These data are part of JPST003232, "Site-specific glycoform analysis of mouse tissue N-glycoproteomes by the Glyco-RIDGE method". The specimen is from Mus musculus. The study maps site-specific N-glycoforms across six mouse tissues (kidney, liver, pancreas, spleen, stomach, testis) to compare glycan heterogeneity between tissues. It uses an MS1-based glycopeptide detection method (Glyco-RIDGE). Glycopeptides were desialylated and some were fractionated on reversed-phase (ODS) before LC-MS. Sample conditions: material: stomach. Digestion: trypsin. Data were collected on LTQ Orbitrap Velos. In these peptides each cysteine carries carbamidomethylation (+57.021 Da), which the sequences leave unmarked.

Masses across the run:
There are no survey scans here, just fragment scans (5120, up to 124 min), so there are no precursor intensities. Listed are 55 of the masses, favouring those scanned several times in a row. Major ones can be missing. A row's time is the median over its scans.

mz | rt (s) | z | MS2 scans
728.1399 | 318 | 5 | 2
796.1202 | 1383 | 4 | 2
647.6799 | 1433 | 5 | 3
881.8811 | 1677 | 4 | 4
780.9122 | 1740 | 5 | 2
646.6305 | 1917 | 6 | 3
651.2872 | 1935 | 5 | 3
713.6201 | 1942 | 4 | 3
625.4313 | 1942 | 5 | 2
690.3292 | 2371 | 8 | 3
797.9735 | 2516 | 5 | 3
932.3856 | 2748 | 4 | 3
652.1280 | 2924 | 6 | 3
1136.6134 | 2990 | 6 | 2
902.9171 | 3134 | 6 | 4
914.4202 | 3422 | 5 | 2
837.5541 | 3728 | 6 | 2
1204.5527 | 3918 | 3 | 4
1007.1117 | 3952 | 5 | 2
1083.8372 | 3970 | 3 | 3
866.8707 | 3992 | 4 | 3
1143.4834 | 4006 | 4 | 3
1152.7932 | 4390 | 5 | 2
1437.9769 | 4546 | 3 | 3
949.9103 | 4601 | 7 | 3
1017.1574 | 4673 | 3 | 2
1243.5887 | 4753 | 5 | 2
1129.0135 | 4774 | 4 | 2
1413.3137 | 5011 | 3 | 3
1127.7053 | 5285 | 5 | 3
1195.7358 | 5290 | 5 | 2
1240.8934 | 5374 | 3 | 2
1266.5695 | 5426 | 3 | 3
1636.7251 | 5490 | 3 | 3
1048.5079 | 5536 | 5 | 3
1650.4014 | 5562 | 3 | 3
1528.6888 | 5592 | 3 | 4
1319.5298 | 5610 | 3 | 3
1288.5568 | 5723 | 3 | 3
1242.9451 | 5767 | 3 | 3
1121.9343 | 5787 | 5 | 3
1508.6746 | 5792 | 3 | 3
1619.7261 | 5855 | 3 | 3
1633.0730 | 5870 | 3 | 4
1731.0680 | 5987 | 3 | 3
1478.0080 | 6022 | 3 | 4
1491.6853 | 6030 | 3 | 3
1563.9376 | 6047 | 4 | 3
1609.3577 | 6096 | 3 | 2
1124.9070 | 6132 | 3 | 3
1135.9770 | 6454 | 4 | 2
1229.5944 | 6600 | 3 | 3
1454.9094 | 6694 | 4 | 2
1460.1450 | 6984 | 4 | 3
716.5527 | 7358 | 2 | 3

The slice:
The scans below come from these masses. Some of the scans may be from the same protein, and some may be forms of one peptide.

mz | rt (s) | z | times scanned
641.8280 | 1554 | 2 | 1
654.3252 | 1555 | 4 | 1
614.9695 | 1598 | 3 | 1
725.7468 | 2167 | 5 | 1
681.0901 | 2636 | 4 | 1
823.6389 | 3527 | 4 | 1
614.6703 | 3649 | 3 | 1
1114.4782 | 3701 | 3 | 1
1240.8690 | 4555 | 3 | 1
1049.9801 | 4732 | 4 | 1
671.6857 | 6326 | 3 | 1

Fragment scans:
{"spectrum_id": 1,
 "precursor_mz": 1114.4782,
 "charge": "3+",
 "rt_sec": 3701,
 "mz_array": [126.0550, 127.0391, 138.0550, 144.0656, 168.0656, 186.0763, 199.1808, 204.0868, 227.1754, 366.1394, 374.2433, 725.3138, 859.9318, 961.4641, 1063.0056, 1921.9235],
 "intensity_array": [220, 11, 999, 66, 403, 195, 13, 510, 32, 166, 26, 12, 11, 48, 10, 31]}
Peaks accounted for: none made
Ranked matches: none found

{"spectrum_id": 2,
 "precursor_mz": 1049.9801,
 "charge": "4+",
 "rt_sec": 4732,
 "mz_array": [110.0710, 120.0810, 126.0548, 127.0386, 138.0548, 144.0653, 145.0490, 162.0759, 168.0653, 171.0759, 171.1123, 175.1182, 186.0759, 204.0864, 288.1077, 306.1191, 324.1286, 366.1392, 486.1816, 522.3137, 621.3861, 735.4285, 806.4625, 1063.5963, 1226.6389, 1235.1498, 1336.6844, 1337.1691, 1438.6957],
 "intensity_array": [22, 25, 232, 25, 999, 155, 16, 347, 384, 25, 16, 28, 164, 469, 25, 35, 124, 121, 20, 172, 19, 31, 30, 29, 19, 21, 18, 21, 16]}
Peaks accounted for:
* 175.12 = y1
* 522.31 = y4
* 621.39 = y5
* 735.43 = y6
* 806.46 = y7
* 1063.60 = y10
* 171.11 = b2
* 138.05 = ox HexNAc fragment
* 144.07 = ox HexNAc fragment
* 168.07 = ox HexNAc-2H2O
* 186.08 = ox HexNAc-H2O
* 204.09 = ox HexNAc
* 366.14 = ox HexHexNAc
* 1235.15 = Y0++
* 1336.68 = Y1++
* 110.07 = imm H
* 120.08 = imm F
Ranked matches:
1. LGLSFNSITVMENGSLANVPHLR plus an N-glycan near 1728 Da; its composition is open, probability 0.90

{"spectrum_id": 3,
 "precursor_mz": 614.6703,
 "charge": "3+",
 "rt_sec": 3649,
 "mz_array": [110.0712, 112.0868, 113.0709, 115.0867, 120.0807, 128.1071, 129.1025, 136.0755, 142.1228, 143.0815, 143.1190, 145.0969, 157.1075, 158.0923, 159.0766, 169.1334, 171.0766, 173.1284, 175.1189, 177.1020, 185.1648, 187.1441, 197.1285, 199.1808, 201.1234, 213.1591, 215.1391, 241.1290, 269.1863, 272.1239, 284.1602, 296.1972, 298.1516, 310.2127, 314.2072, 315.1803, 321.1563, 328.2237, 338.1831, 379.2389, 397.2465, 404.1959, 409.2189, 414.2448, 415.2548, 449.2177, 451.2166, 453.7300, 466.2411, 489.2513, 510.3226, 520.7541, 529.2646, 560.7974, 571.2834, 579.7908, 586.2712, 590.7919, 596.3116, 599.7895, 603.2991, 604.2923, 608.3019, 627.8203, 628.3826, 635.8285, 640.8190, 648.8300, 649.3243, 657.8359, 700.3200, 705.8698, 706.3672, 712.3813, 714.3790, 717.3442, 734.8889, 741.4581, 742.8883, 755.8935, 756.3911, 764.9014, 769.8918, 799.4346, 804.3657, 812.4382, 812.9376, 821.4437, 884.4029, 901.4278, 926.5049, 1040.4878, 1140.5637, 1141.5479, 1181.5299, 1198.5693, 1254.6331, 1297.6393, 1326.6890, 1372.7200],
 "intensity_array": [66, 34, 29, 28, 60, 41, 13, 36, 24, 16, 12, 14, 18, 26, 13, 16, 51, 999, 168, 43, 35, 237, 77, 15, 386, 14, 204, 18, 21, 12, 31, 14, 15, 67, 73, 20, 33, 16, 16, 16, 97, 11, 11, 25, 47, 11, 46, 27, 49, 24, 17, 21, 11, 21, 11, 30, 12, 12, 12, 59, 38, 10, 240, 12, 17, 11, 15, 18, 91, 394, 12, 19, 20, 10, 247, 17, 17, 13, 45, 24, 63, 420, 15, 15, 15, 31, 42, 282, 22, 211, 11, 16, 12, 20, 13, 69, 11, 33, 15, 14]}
Peaks accounted for:
* 175.12 = y1
* 338.18 = y2
* 409.22 = y3
* 466.24 = y4
* 603.30 = y5
* 717.34 = y6
* 901.43 = y8
* 451.22 = y8++
* 529.26 = y9++
* 579.79 = y10++
* 608.30 = y11++
* 657.84 = y12++
* 714.38 = y13++
* 764.90 = y14++
* 821.44 = y15++
* 201.12 = b2
* 314.21 = b3
* 415.25 = b4
* 157.11 = y1-H2O
* 158.09 = y1-NH3
* 321.16 = y2-NH3
* 449.22 = y4-NH3
* 586.27 = y5-NH3
* 700.32 = y6-NH3
* 884.40 = y8-NH3
* 520.75 = y9-NH3++
* 1140.56 = y10-H2O
* 1141.55 = y10-NH3
* 571.28 = y10-NH3++
* 1198.57 = y11-NH3
* 599.79 = y11-NH3++
* 1297.64 = y12-NH3
* 648.83 = y12-H2O++
* 649.32 = y12-NH3++
* 705.87 = y13-NH3++
* 755.89 = y14-H2O++
* 756.39 = y14-NH3++
* 812.44 = y15-H2O++
* 812.94 = y15-NH3++
* 296.20 = b3-H2O
* 397.25 = b4-H2O
* 510.32 = b5-H2O
* 173.13 = a2
* 159.08 = GT internal
* 185.16 = IV-CO internal
* 187.14 = IT-CO internal
* 197.13 = IT-H2O internal
* 213.16 = IV internal
* 215.14 = IT internal
* 310.21 = IIT-H2O internal
* 328.22 = IIT internal
* 414.24 = VGTR internal
* 110.07 = imm H
* 112.09 = imm R-NH3
* 136.08 = imm Y
* 706.37 = y13-NH3++ isotope
Ranked matches:
1. SIITIVGTRPSNHGAYR, probability 0.99

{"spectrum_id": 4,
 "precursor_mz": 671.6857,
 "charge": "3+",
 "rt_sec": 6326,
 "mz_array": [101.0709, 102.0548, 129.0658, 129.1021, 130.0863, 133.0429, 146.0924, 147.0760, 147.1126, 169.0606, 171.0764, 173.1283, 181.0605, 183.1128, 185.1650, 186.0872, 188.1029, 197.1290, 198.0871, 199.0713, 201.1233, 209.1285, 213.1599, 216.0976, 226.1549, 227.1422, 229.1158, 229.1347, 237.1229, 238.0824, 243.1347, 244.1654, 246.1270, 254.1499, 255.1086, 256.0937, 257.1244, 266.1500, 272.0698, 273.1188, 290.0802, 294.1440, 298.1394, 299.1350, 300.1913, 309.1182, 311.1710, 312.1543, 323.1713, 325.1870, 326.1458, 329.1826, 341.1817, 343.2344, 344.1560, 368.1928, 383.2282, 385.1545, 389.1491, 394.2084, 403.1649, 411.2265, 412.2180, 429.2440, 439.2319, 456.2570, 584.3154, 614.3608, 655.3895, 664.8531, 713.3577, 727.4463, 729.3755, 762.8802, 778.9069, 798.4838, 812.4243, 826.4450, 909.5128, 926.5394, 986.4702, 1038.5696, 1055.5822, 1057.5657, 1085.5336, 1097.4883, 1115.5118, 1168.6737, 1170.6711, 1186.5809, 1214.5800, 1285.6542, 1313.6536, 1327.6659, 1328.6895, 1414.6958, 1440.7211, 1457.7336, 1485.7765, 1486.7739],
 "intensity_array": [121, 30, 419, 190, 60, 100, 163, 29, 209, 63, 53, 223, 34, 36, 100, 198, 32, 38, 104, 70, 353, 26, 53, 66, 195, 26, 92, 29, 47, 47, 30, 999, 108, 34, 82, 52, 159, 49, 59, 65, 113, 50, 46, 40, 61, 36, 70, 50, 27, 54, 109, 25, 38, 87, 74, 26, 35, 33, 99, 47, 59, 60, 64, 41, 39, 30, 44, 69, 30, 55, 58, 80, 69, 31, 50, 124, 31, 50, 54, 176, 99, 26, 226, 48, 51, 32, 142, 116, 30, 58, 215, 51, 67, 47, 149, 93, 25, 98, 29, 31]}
Peaks accounted for:
* 147.11 = y1
* 244.17 = y2
* 343.23 = y3
* 614.36 = y5
* 727.45 = y6
* 798.48 = y7
* 926.54 = y8
* 1055.58 = y9
* 1168.67 = y10
* 1328.69 = y11
* 664.85 = y11++
* 1457.73 = y12
* 729.38 = y12++
* 778.91 = y13++
* 129.07 = b2
* 257.12 = b3
* 344.16 = b4
* 129.10 = y1-H2O
* 130.09 = y1-NH3
* 226.15 = y2-H2O
* 227.14 = y2-NH3
* 909.51 = y8-NH3
* 1440.72 = y12-NH3
* 826.45 = y14-H2O++
* 326.15 = b4-H2O
* 439.23 = b5-H2O
* 101.07 = a2
* 173.13 = SL-CO internal
* 183.11 = SL-H2O internal
* 185.17 = LV-CO internal
* 186.09 = GQ internal
* 188.10 = QS-CO internal
* 197.13 = VP internal
* 198.09 = QS-H2O internal
* 201.12 = SL internal
* 213.16 = LV internal
* 216.10 = QS internal
* 229.12 = VE internal
* 243.13 = LE internal
* 255.11 = GQS-H2O internal
* 272.07 = EC-H2O internal
* 273.12 = GQS internal
* 290.08 = EC internal
* 300.19 = SLV internal
* 311.17 = QSL-H2O internal
* 312.15 = DVP internal
* 329.18 = QSL internal
* 385.15 = ECL-H2O internal
* 389.15 = VEC internal
* 403.16 = ECL internal
* 456.26 = ALRD internal
* 102.05 = imm E
* 133.04 = imm C(cam)
Ranked matches:
1. AGQSLVECLEQALRDVPK, probability 0.99

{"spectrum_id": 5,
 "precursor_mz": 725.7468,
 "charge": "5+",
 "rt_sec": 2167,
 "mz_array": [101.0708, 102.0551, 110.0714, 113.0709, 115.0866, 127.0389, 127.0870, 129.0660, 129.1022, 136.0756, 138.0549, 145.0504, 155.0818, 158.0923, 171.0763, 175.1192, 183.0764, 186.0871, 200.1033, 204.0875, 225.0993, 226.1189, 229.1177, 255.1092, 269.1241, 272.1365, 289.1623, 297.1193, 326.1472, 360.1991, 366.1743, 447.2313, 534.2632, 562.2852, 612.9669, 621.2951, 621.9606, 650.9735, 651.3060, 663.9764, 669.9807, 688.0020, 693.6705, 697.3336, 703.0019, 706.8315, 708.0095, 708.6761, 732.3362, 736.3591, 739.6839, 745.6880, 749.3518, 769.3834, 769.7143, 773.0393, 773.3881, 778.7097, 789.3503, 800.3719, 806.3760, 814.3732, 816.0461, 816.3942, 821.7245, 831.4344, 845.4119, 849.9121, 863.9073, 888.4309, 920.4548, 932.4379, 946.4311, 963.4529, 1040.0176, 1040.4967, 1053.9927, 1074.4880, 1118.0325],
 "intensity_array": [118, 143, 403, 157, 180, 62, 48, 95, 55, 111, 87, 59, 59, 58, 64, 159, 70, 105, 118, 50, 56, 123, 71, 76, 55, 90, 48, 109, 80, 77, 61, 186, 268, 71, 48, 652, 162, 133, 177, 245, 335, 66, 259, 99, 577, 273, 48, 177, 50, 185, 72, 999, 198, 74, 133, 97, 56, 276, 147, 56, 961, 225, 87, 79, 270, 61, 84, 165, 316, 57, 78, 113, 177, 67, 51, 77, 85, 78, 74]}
Peaks accounted for:
* 175.12 = y1
* 289.16 = y2
* 360.20 = y3
* 447.23 = y4
* 534.26 = y5
* 621.30 = y6
* 749.35 = y7
* 806.38 = y8
* 272.14 = b2
* 562.29 = b10++
* 706.83 = b13++
* 814.37 = b15++
* 863.91 = b16++
* 932.44 = b17++
* 621.96 = b17+++
* 650.97 = b18+++
* 669.98 = b19+++
* 1053.99 = b20++
* 703.00 = b20+++
* 1118.03 = b21++
* 745.69 = b21+++
* 778.71 = b22+++
* 821.72 = b23+++
* 845.41 = b24+++
* 158.09 = y1-NH3
* 732.34 = y7-NH3
* 366.17 = y7-H2O++
* 789.35 = y8-NH3
* 1074.49 = y10-NH3
* 255.11 = b2-NH3
* 186.09 = GQ internal
* 225.10 = HS internal
* 226.12 = QP internal
* 229.12 = VE internal
* 101.07 = imm Q
* 102.06 = imm E
* 110.07 = imm H
* 651.31 = b18+++ isotope
Ranked matches:
1. DRPRQPSASQSSDSQVHSGVQVEAQ(+0.98)RGQSSSANR, probability 0.60
2. DRPRQPSASQSSDSQVHSGVQVEAQRGQ(+0.98)SSSANR, probability 0.15
3. DRPRQPSASQSSDSQVHSGVQ(+0.98)VEAQRGQSSSANR, probability 0.10
4. none of these, probability 0.15

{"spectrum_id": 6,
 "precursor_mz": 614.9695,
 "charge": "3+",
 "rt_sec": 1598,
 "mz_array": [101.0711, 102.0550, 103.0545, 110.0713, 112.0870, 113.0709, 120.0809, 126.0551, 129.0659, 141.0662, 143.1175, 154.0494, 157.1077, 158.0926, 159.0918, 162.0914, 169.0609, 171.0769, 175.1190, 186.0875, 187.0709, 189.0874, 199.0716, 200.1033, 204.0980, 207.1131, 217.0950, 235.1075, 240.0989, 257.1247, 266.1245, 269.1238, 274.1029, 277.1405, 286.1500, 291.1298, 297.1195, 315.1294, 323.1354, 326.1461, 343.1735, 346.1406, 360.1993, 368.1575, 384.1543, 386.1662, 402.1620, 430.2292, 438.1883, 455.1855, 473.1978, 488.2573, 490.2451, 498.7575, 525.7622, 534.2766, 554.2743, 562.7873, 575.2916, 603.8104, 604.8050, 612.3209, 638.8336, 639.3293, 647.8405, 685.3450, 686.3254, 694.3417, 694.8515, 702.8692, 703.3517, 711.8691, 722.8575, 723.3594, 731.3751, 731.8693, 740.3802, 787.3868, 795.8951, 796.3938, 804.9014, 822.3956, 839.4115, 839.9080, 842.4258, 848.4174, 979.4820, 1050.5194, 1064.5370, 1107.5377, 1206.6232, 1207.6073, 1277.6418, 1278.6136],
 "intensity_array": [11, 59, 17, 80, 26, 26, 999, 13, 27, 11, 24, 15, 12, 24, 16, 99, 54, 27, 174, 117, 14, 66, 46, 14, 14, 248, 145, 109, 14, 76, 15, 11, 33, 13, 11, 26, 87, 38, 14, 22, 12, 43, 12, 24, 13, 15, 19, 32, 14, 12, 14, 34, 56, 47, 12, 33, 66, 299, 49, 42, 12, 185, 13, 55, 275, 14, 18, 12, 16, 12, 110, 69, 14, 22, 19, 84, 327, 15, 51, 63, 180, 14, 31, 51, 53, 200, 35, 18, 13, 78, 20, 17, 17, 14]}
Peaks accounted for:
* 175.12 = y1
* 360.20 = y3
* 488.26 = y5
* 575.29 = y6
* 703.35 = y7
* 430.23 = y8++
* 498.76 = y9++
* 534.28 = y10++
* 562.79 = y11++
* 612.32 = y12++
* 647.84 = y13++
* 711.87 = y14++
* 740.38 = y15++
* 804.90 = y16++
* 848.42 = y17++
* 235.11 = b2
* 157.11 = y1-H2O
* 158.09 = y1-NH3
* 286.15 = y2-NH3
* 343.17 = y3-NH3
* 686.33 = y7-NH3
* 842.43 = y8-NH3
* 979.48 = y9-NH3
* 490.25 = y9-NH3++
* 1050.52 = y10-NH3
* 525.76 = y10-NH3++
* 1107.54 = y11-NH3
* 554.27 = y11-NH3++
* 603.81 = y12-NH3++
* 1277.64 = y13-NH3
* 638.83 = y13-H2O++
* 639.33 = y13-NH3++
* 702.87 = y14-H2O++
* 731.38 = y15-H2O++
* 731.87 = y15-NH3++
* 795.90 = y16-H2O++
* 796.39 = y16-NH3++
* 839.41 = y17-H2O++
* 839.91 = y17-NH3++
* 217.10 = b2-H2O
* 346.14 = b3-H2O
* 207.11 = a2
* 129.07 = GA internal
* 169.06 = EG-H2O internal
* 186.09 = GQ internal
* 187.07 = EG internal
* 200.10 = QA internal
* 257.12 = GQA internal
* 266.12 = GAH internal
* 274.10 = SEG internal
* 297.12 = EGQ-H2O internal
* 315.13 = EGQ internal
* 386.17 = EGQA internal
* 402.16 = SEGQ internal
* 101.07 = imm Q
* 102.06 = imm E
* 110.07 = imm H
* 112.09 = imm R-NH3
* 120.08 = imm F
Ranked matches:
1. FSEGQAVGAHRQSGAGQR, probability 0.99

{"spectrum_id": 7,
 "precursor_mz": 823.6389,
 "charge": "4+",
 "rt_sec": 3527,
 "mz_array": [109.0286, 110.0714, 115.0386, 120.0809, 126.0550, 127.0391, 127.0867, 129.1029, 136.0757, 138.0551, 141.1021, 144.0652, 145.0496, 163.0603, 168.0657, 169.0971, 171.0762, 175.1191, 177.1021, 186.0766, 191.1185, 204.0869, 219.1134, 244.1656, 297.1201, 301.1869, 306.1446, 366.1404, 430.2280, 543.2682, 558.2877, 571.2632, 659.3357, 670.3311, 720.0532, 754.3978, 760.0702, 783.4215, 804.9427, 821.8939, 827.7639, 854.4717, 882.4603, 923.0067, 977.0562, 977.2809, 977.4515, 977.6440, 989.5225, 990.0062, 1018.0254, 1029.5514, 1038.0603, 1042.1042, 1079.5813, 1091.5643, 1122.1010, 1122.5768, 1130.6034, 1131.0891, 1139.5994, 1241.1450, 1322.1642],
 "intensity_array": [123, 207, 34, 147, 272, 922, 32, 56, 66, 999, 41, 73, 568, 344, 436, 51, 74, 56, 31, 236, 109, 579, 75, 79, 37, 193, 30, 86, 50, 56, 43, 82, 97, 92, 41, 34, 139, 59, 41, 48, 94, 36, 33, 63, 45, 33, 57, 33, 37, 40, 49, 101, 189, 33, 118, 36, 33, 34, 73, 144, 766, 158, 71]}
Peaks accounted for:
* 244.17 = y2
* 301.19 = y3
* 430.23 = y4
* 558.29 = y5
* 659.34 = y6
* 219.11 = b2
* 306.14 = b3
* 571.26 = b5
* 670.33 = b6
* 783.42 = b7
* 129.10 = y1-H2O
* 191.12 = a2
* 543.27 = a5
* 138.06 = ox HexNAc fragment
* 144.07 = ox HexNAc fragment
* 168.07 = ox HexNAc-2H2O
* 186.08 = ox HexNAc-H2O
* 204.09 = ox HexNAc
* 366.14 = ox HexHexNAc
* 760.07 = Y1+++
* 827.76 = Y2+++
* 1038.06 = Y0++
* 1139.60 = Y1++
* 1241.15 = Y2++
* 1322.16 = Y3++
* 110.07 = imm H
* 120.08 = imm F
Ranked matches:
1. AFSQHVLHRLN(+1216.42)ITQEGPK, probability 0.90

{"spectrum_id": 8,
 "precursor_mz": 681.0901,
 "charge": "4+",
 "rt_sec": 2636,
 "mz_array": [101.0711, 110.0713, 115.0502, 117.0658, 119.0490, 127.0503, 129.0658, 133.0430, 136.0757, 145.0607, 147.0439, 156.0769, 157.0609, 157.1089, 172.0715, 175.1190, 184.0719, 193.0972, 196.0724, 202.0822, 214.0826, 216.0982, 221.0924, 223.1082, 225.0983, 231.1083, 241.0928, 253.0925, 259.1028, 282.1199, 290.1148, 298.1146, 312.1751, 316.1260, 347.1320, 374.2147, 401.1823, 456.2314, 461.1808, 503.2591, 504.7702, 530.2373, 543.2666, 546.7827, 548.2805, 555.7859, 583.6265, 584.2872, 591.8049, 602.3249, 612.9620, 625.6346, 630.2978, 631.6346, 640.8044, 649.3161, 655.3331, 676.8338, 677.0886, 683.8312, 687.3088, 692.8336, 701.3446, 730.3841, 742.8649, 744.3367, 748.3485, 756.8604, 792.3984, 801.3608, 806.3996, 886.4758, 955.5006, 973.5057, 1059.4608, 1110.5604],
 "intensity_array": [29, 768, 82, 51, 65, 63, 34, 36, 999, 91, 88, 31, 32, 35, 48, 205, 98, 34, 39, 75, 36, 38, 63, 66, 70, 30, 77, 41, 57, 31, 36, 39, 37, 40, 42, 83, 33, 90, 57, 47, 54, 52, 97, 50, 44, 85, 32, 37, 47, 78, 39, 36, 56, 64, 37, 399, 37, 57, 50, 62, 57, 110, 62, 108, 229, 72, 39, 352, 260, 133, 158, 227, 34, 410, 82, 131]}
Peaks accounted for:
* 175.12 = y1
* 374.21 = y3
* 503.26 = y4
* 602.32 = y5
* 730.38 = y6
* 886.48 = y8
* 973.51 = y9
* 1110.56 = y10
* 555.79 = y10++
* 504.77 = b9++
* 548.28 = b10++
* 591.80 = b11++
* 649.32 = b12++
* 692.83 = b13++
* 756.86 = b14++
* 806.40 = b15++
* 631.63 = b18+++
* 157.11 = y1-H2O
* 955.50 = y9-H2O
* 546.78 = y10-H2O++
* 640.80 = b12-NH3++
* 683.83 = b13-H2O++
* 748.35 = b14-NH3++
* 676.83 = parent-NH3++++
* 117.07 = SG-CO internal
* 127.05 = SG-H2O internal
* 145.06 = SG internal
* 216.10 = SQ internal
* 225.10 = HS internal
* 282.12 = HSG internal
* 101.07 = imm Q
* 110.07 = imm H
* 677.09 = parent-NH3++++ isotope
Ranked matches:
1. RPRQPSASQSSDSQVHSGVQVEAQR, probability 0.99

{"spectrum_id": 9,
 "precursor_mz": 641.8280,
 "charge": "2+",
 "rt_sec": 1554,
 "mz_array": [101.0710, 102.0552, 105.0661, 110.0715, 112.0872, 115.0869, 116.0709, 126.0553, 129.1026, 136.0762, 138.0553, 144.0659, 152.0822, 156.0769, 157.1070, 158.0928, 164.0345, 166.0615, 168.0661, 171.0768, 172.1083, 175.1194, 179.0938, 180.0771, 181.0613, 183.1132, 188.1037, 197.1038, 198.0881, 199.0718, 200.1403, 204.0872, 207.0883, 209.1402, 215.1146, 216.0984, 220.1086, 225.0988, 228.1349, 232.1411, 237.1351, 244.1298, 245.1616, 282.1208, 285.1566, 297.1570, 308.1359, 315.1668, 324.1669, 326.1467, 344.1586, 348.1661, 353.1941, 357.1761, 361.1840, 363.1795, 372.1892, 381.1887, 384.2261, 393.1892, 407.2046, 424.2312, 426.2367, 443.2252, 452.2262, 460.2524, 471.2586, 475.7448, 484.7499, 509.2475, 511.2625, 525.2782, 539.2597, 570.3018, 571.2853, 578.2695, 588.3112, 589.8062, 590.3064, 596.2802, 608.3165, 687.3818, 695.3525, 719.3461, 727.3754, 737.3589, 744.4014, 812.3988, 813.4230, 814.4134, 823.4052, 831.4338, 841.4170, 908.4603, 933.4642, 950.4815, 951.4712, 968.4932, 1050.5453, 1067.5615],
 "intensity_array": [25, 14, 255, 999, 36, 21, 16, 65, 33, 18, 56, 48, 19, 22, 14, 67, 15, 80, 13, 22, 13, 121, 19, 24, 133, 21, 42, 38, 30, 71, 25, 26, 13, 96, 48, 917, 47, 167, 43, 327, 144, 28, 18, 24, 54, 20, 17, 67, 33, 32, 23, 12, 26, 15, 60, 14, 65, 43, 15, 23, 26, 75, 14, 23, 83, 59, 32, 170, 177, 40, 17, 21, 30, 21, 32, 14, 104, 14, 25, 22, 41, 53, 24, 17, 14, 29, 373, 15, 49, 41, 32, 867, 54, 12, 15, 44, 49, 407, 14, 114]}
Peaks accounted for:
* 175.12 = y1
* 232.14 = y2
* 361.18 = y3
* 460.25 = y4
* 588.31 = y5
* 687.38 = y6
* 744.40 = y7
* 831.43 = y8
* 968.49 = y9
* 484.75 = y9++
* 1067.56 = y10
* 216.10 = b2
* 315.17 = b3
* 452.23 = b4
* 539.26 = b5
* 596.28 = b6
* 695.35 = b7
* 823.41 = b8
* 157.11 = y1-H2O
* 158.09 = y1-NH3
* 215.11 = y2-NH3
* 344.16 = y3-NH3
* 443.23 = y4-NH3
* 570.30 = y5-H2O
* 571.29 = y5-NH3
* 727.38 = y7-NH3
* 813.42 = y8-H2O
* 814.41 = y8-NH3
* 950.48 = y9-H2O
* 951.47 = y9-NH3
* 475.74 = y9-H2O++
* 525.28 = y10-H2O++
* 589.81 = y11-NH3++
* 198.09 = b2-H2O
* 199.07 = b2-NH3
* 297.16 = b3-H2O
* 578.27 = b6-H2O
* 188.10 = a2
* 424.23 = a4
* 511.26 = a5
* 197.10 = HS-CO internal
* 200.14 = QV-CO internal
* 207.09 = HS-H2O internal
* 209.14 = VH-CO internal
* 225.10 = HS internal
* 228.13 = QV internal
* 237.14 = VH internal
* 244.13 = SGV internal
* 282.12 = HSG internal
* 285.16 = GVQ internal
* 324.17 = VHS internal
* 357.18 = QVE internal
* 372.19 = SGVQ internal
* 381.19 = VHSG internal
* 384.23 = GVQV internal
* 101.07 = imm Q
* 102.06 = imm E
* 110.07 = imm H
* 112.09 = imm R-NH3
Ranked matches:
1. SQVHSGVQVEGR, probability 0.99

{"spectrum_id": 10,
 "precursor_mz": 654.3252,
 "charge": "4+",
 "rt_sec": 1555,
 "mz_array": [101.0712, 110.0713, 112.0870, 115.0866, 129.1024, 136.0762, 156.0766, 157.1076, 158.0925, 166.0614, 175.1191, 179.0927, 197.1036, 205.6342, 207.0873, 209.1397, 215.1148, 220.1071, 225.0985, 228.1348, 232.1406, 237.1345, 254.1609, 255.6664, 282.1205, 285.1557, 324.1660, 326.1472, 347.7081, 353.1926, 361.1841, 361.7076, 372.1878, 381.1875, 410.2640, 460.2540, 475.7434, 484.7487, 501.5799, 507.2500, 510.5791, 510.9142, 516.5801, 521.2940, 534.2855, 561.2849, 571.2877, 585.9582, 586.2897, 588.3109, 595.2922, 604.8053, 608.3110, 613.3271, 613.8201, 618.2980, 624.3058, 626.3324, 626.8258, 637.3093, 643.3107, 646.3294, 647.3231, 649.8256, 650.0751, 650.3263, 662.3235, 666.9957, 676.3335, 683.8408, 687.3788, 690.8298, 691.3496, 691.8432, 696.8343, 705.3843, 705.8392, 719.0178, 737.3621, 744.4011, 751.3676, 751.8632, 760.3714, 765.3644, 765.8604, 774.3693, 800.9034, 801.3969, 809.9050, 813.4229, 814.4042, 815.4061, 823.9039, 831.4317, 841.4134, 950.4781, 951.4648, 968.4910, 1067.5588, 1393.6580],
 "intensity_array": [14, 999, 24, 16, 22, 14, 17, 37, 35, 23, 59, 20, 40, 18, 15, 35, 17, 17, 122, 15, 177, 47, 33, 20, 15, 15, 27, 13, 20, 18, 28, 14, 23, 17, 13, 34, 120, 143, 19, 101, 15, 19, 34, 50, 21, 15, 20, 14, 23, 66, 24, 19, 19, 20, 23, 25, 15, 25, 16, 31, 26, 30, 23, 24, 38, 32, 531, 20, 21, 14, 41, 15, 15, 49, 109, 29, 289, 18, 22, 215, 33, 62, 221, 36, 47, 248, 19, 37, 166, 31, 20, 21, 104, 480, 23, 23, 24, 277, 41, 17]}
Peaks accounted for:
* 175.12 = y1
* 232.14 = y2
* 361.18 = y3
* 460.25 = y4
* 588.31 = y5
* 687.38 = y6
* 744.40 = y7
* 831.43 = y8
* 968.49 = y9
* 484.75 = y9++
* 1067.56 = y10
* 534.29 = y10++
* 646.33 = y12++
* 254.16 = b2
* 410.26 = b3
* 205.63 = b3++
* 361.71 = b6++
* 604.81 = b11++
* 662.32 = b12++
* 705.84 = b13++
* 774.37 = b14++
* 516.58 = b14+++
* 823.90 = b15++
* 595.29 = b16+++
* 624.31 = b17+++
* 643.31 = b18+++
* 676.33 = b19+++
* 719.02 = b20+++
* 157.11 = y1-H2O
* 158.09 = y1-NH3
* 215.11 = y2-NH3
* 571.29 = y5-NH3
* 813.42 = y8-H2O
* 814.40 = y8-NH3
* 950.48 = y9-H2O
* 951.46 = y9-NH3
* 475.74 = y9-H2O++
* 237.13 = b2-NH3
* 521.29 = b4-NH3
* 705.38 = b6-NH3
* 353.19 = b6-NH3++
* 1393.66 = b13-NH3
* 696.83 = b13-H2O++
* 765.36 = b14-H2O++
* 765.86 = b14-NH3++
* 649.83 = parent-H2O++++
* 650.08 = parent-NH3++++
* 197.10 = SH-CO internal
* 207.09 = SH-H2O internal
* 225.10 = SH internal
* 228.13 = VQ internal
* 282.12 = HSG internal
* 285.16 = GVQ internal
* 324.17 = SHV internal
* 372.19 = SGVQ internal
* 381.19 = VHSG internal
* 101.07 = imm Q
* 110.07 = imm H
* 112.09 = imm R-NH3
* 650.33 = parent-NH3++++ isotope
* 815.41 = y8-NH3 isotope
Ranked matches:
1. RPRQPSPSQSSDSHVHSGVQVEGR, probability 0.99

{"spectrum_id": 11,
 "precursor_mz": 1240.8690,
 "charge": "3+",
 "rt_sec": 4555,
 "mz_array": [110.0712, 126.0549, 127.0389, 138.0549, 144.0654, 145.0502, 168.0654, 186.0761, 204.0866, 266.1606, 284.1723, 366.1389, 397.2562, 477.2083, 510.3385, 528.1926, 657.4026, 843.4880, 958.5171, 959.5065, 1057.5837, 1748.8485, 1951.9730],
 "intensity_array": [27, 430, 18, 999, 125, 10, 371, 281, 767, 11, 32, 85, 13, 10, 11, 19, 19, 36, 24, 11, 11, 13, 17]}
Peaks accounted for: none made
Ranked matches: not identified

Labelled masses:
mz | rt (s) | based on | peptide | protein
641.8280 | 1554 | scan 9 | SQVHSGVQVEGR | Flg, a contaminant
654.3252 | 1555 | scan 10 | RPRQPSPSQSSDSHVHSGVQVEGR | Flg, a contaminant
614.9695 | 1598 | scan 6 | FSEGQAVGAHRQSGAGQR | Flg, a contaminant
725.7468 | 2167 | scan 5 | DRPRQPSASQSSDSQVHSGVQVEAQ(+0.98)RGQSSSANR (uncertain) | a variant or close relative of Flg, a contaminant
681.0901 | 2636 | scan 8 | RPRQPSASQSSDSQVHSGVQVEAQR | a variant or close relative of Flg, a contaminant
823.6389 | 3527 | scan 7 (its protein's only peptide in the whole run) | AFSQHVLHRLN(+1216.42)ITQEGPK | Eogt (rests on one peptide)
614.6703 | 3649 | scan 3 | SIITIVGTRPSNHGAYR | Hspg2
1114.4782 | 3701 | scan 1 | unassigned | -
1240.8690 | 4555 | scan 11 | unassigned | -
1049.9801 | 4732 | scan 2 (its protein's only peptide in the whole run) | LGLSFNSITVMENGSLANVPHLR with an N-glycan of about 1728 Da, composition not settled | Dcn (rests on one peptide)
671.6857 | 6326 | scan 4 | AGQSLVECLEQALRDVPK | Entpd2

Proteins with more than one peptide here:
- Scans 5, 6, 8, 9 and 10: 5 peptides of Truncated profilaggrin/filaggrin flaky tail mutant form (Flg, C1KG51), a common contaminant or of its close relatives.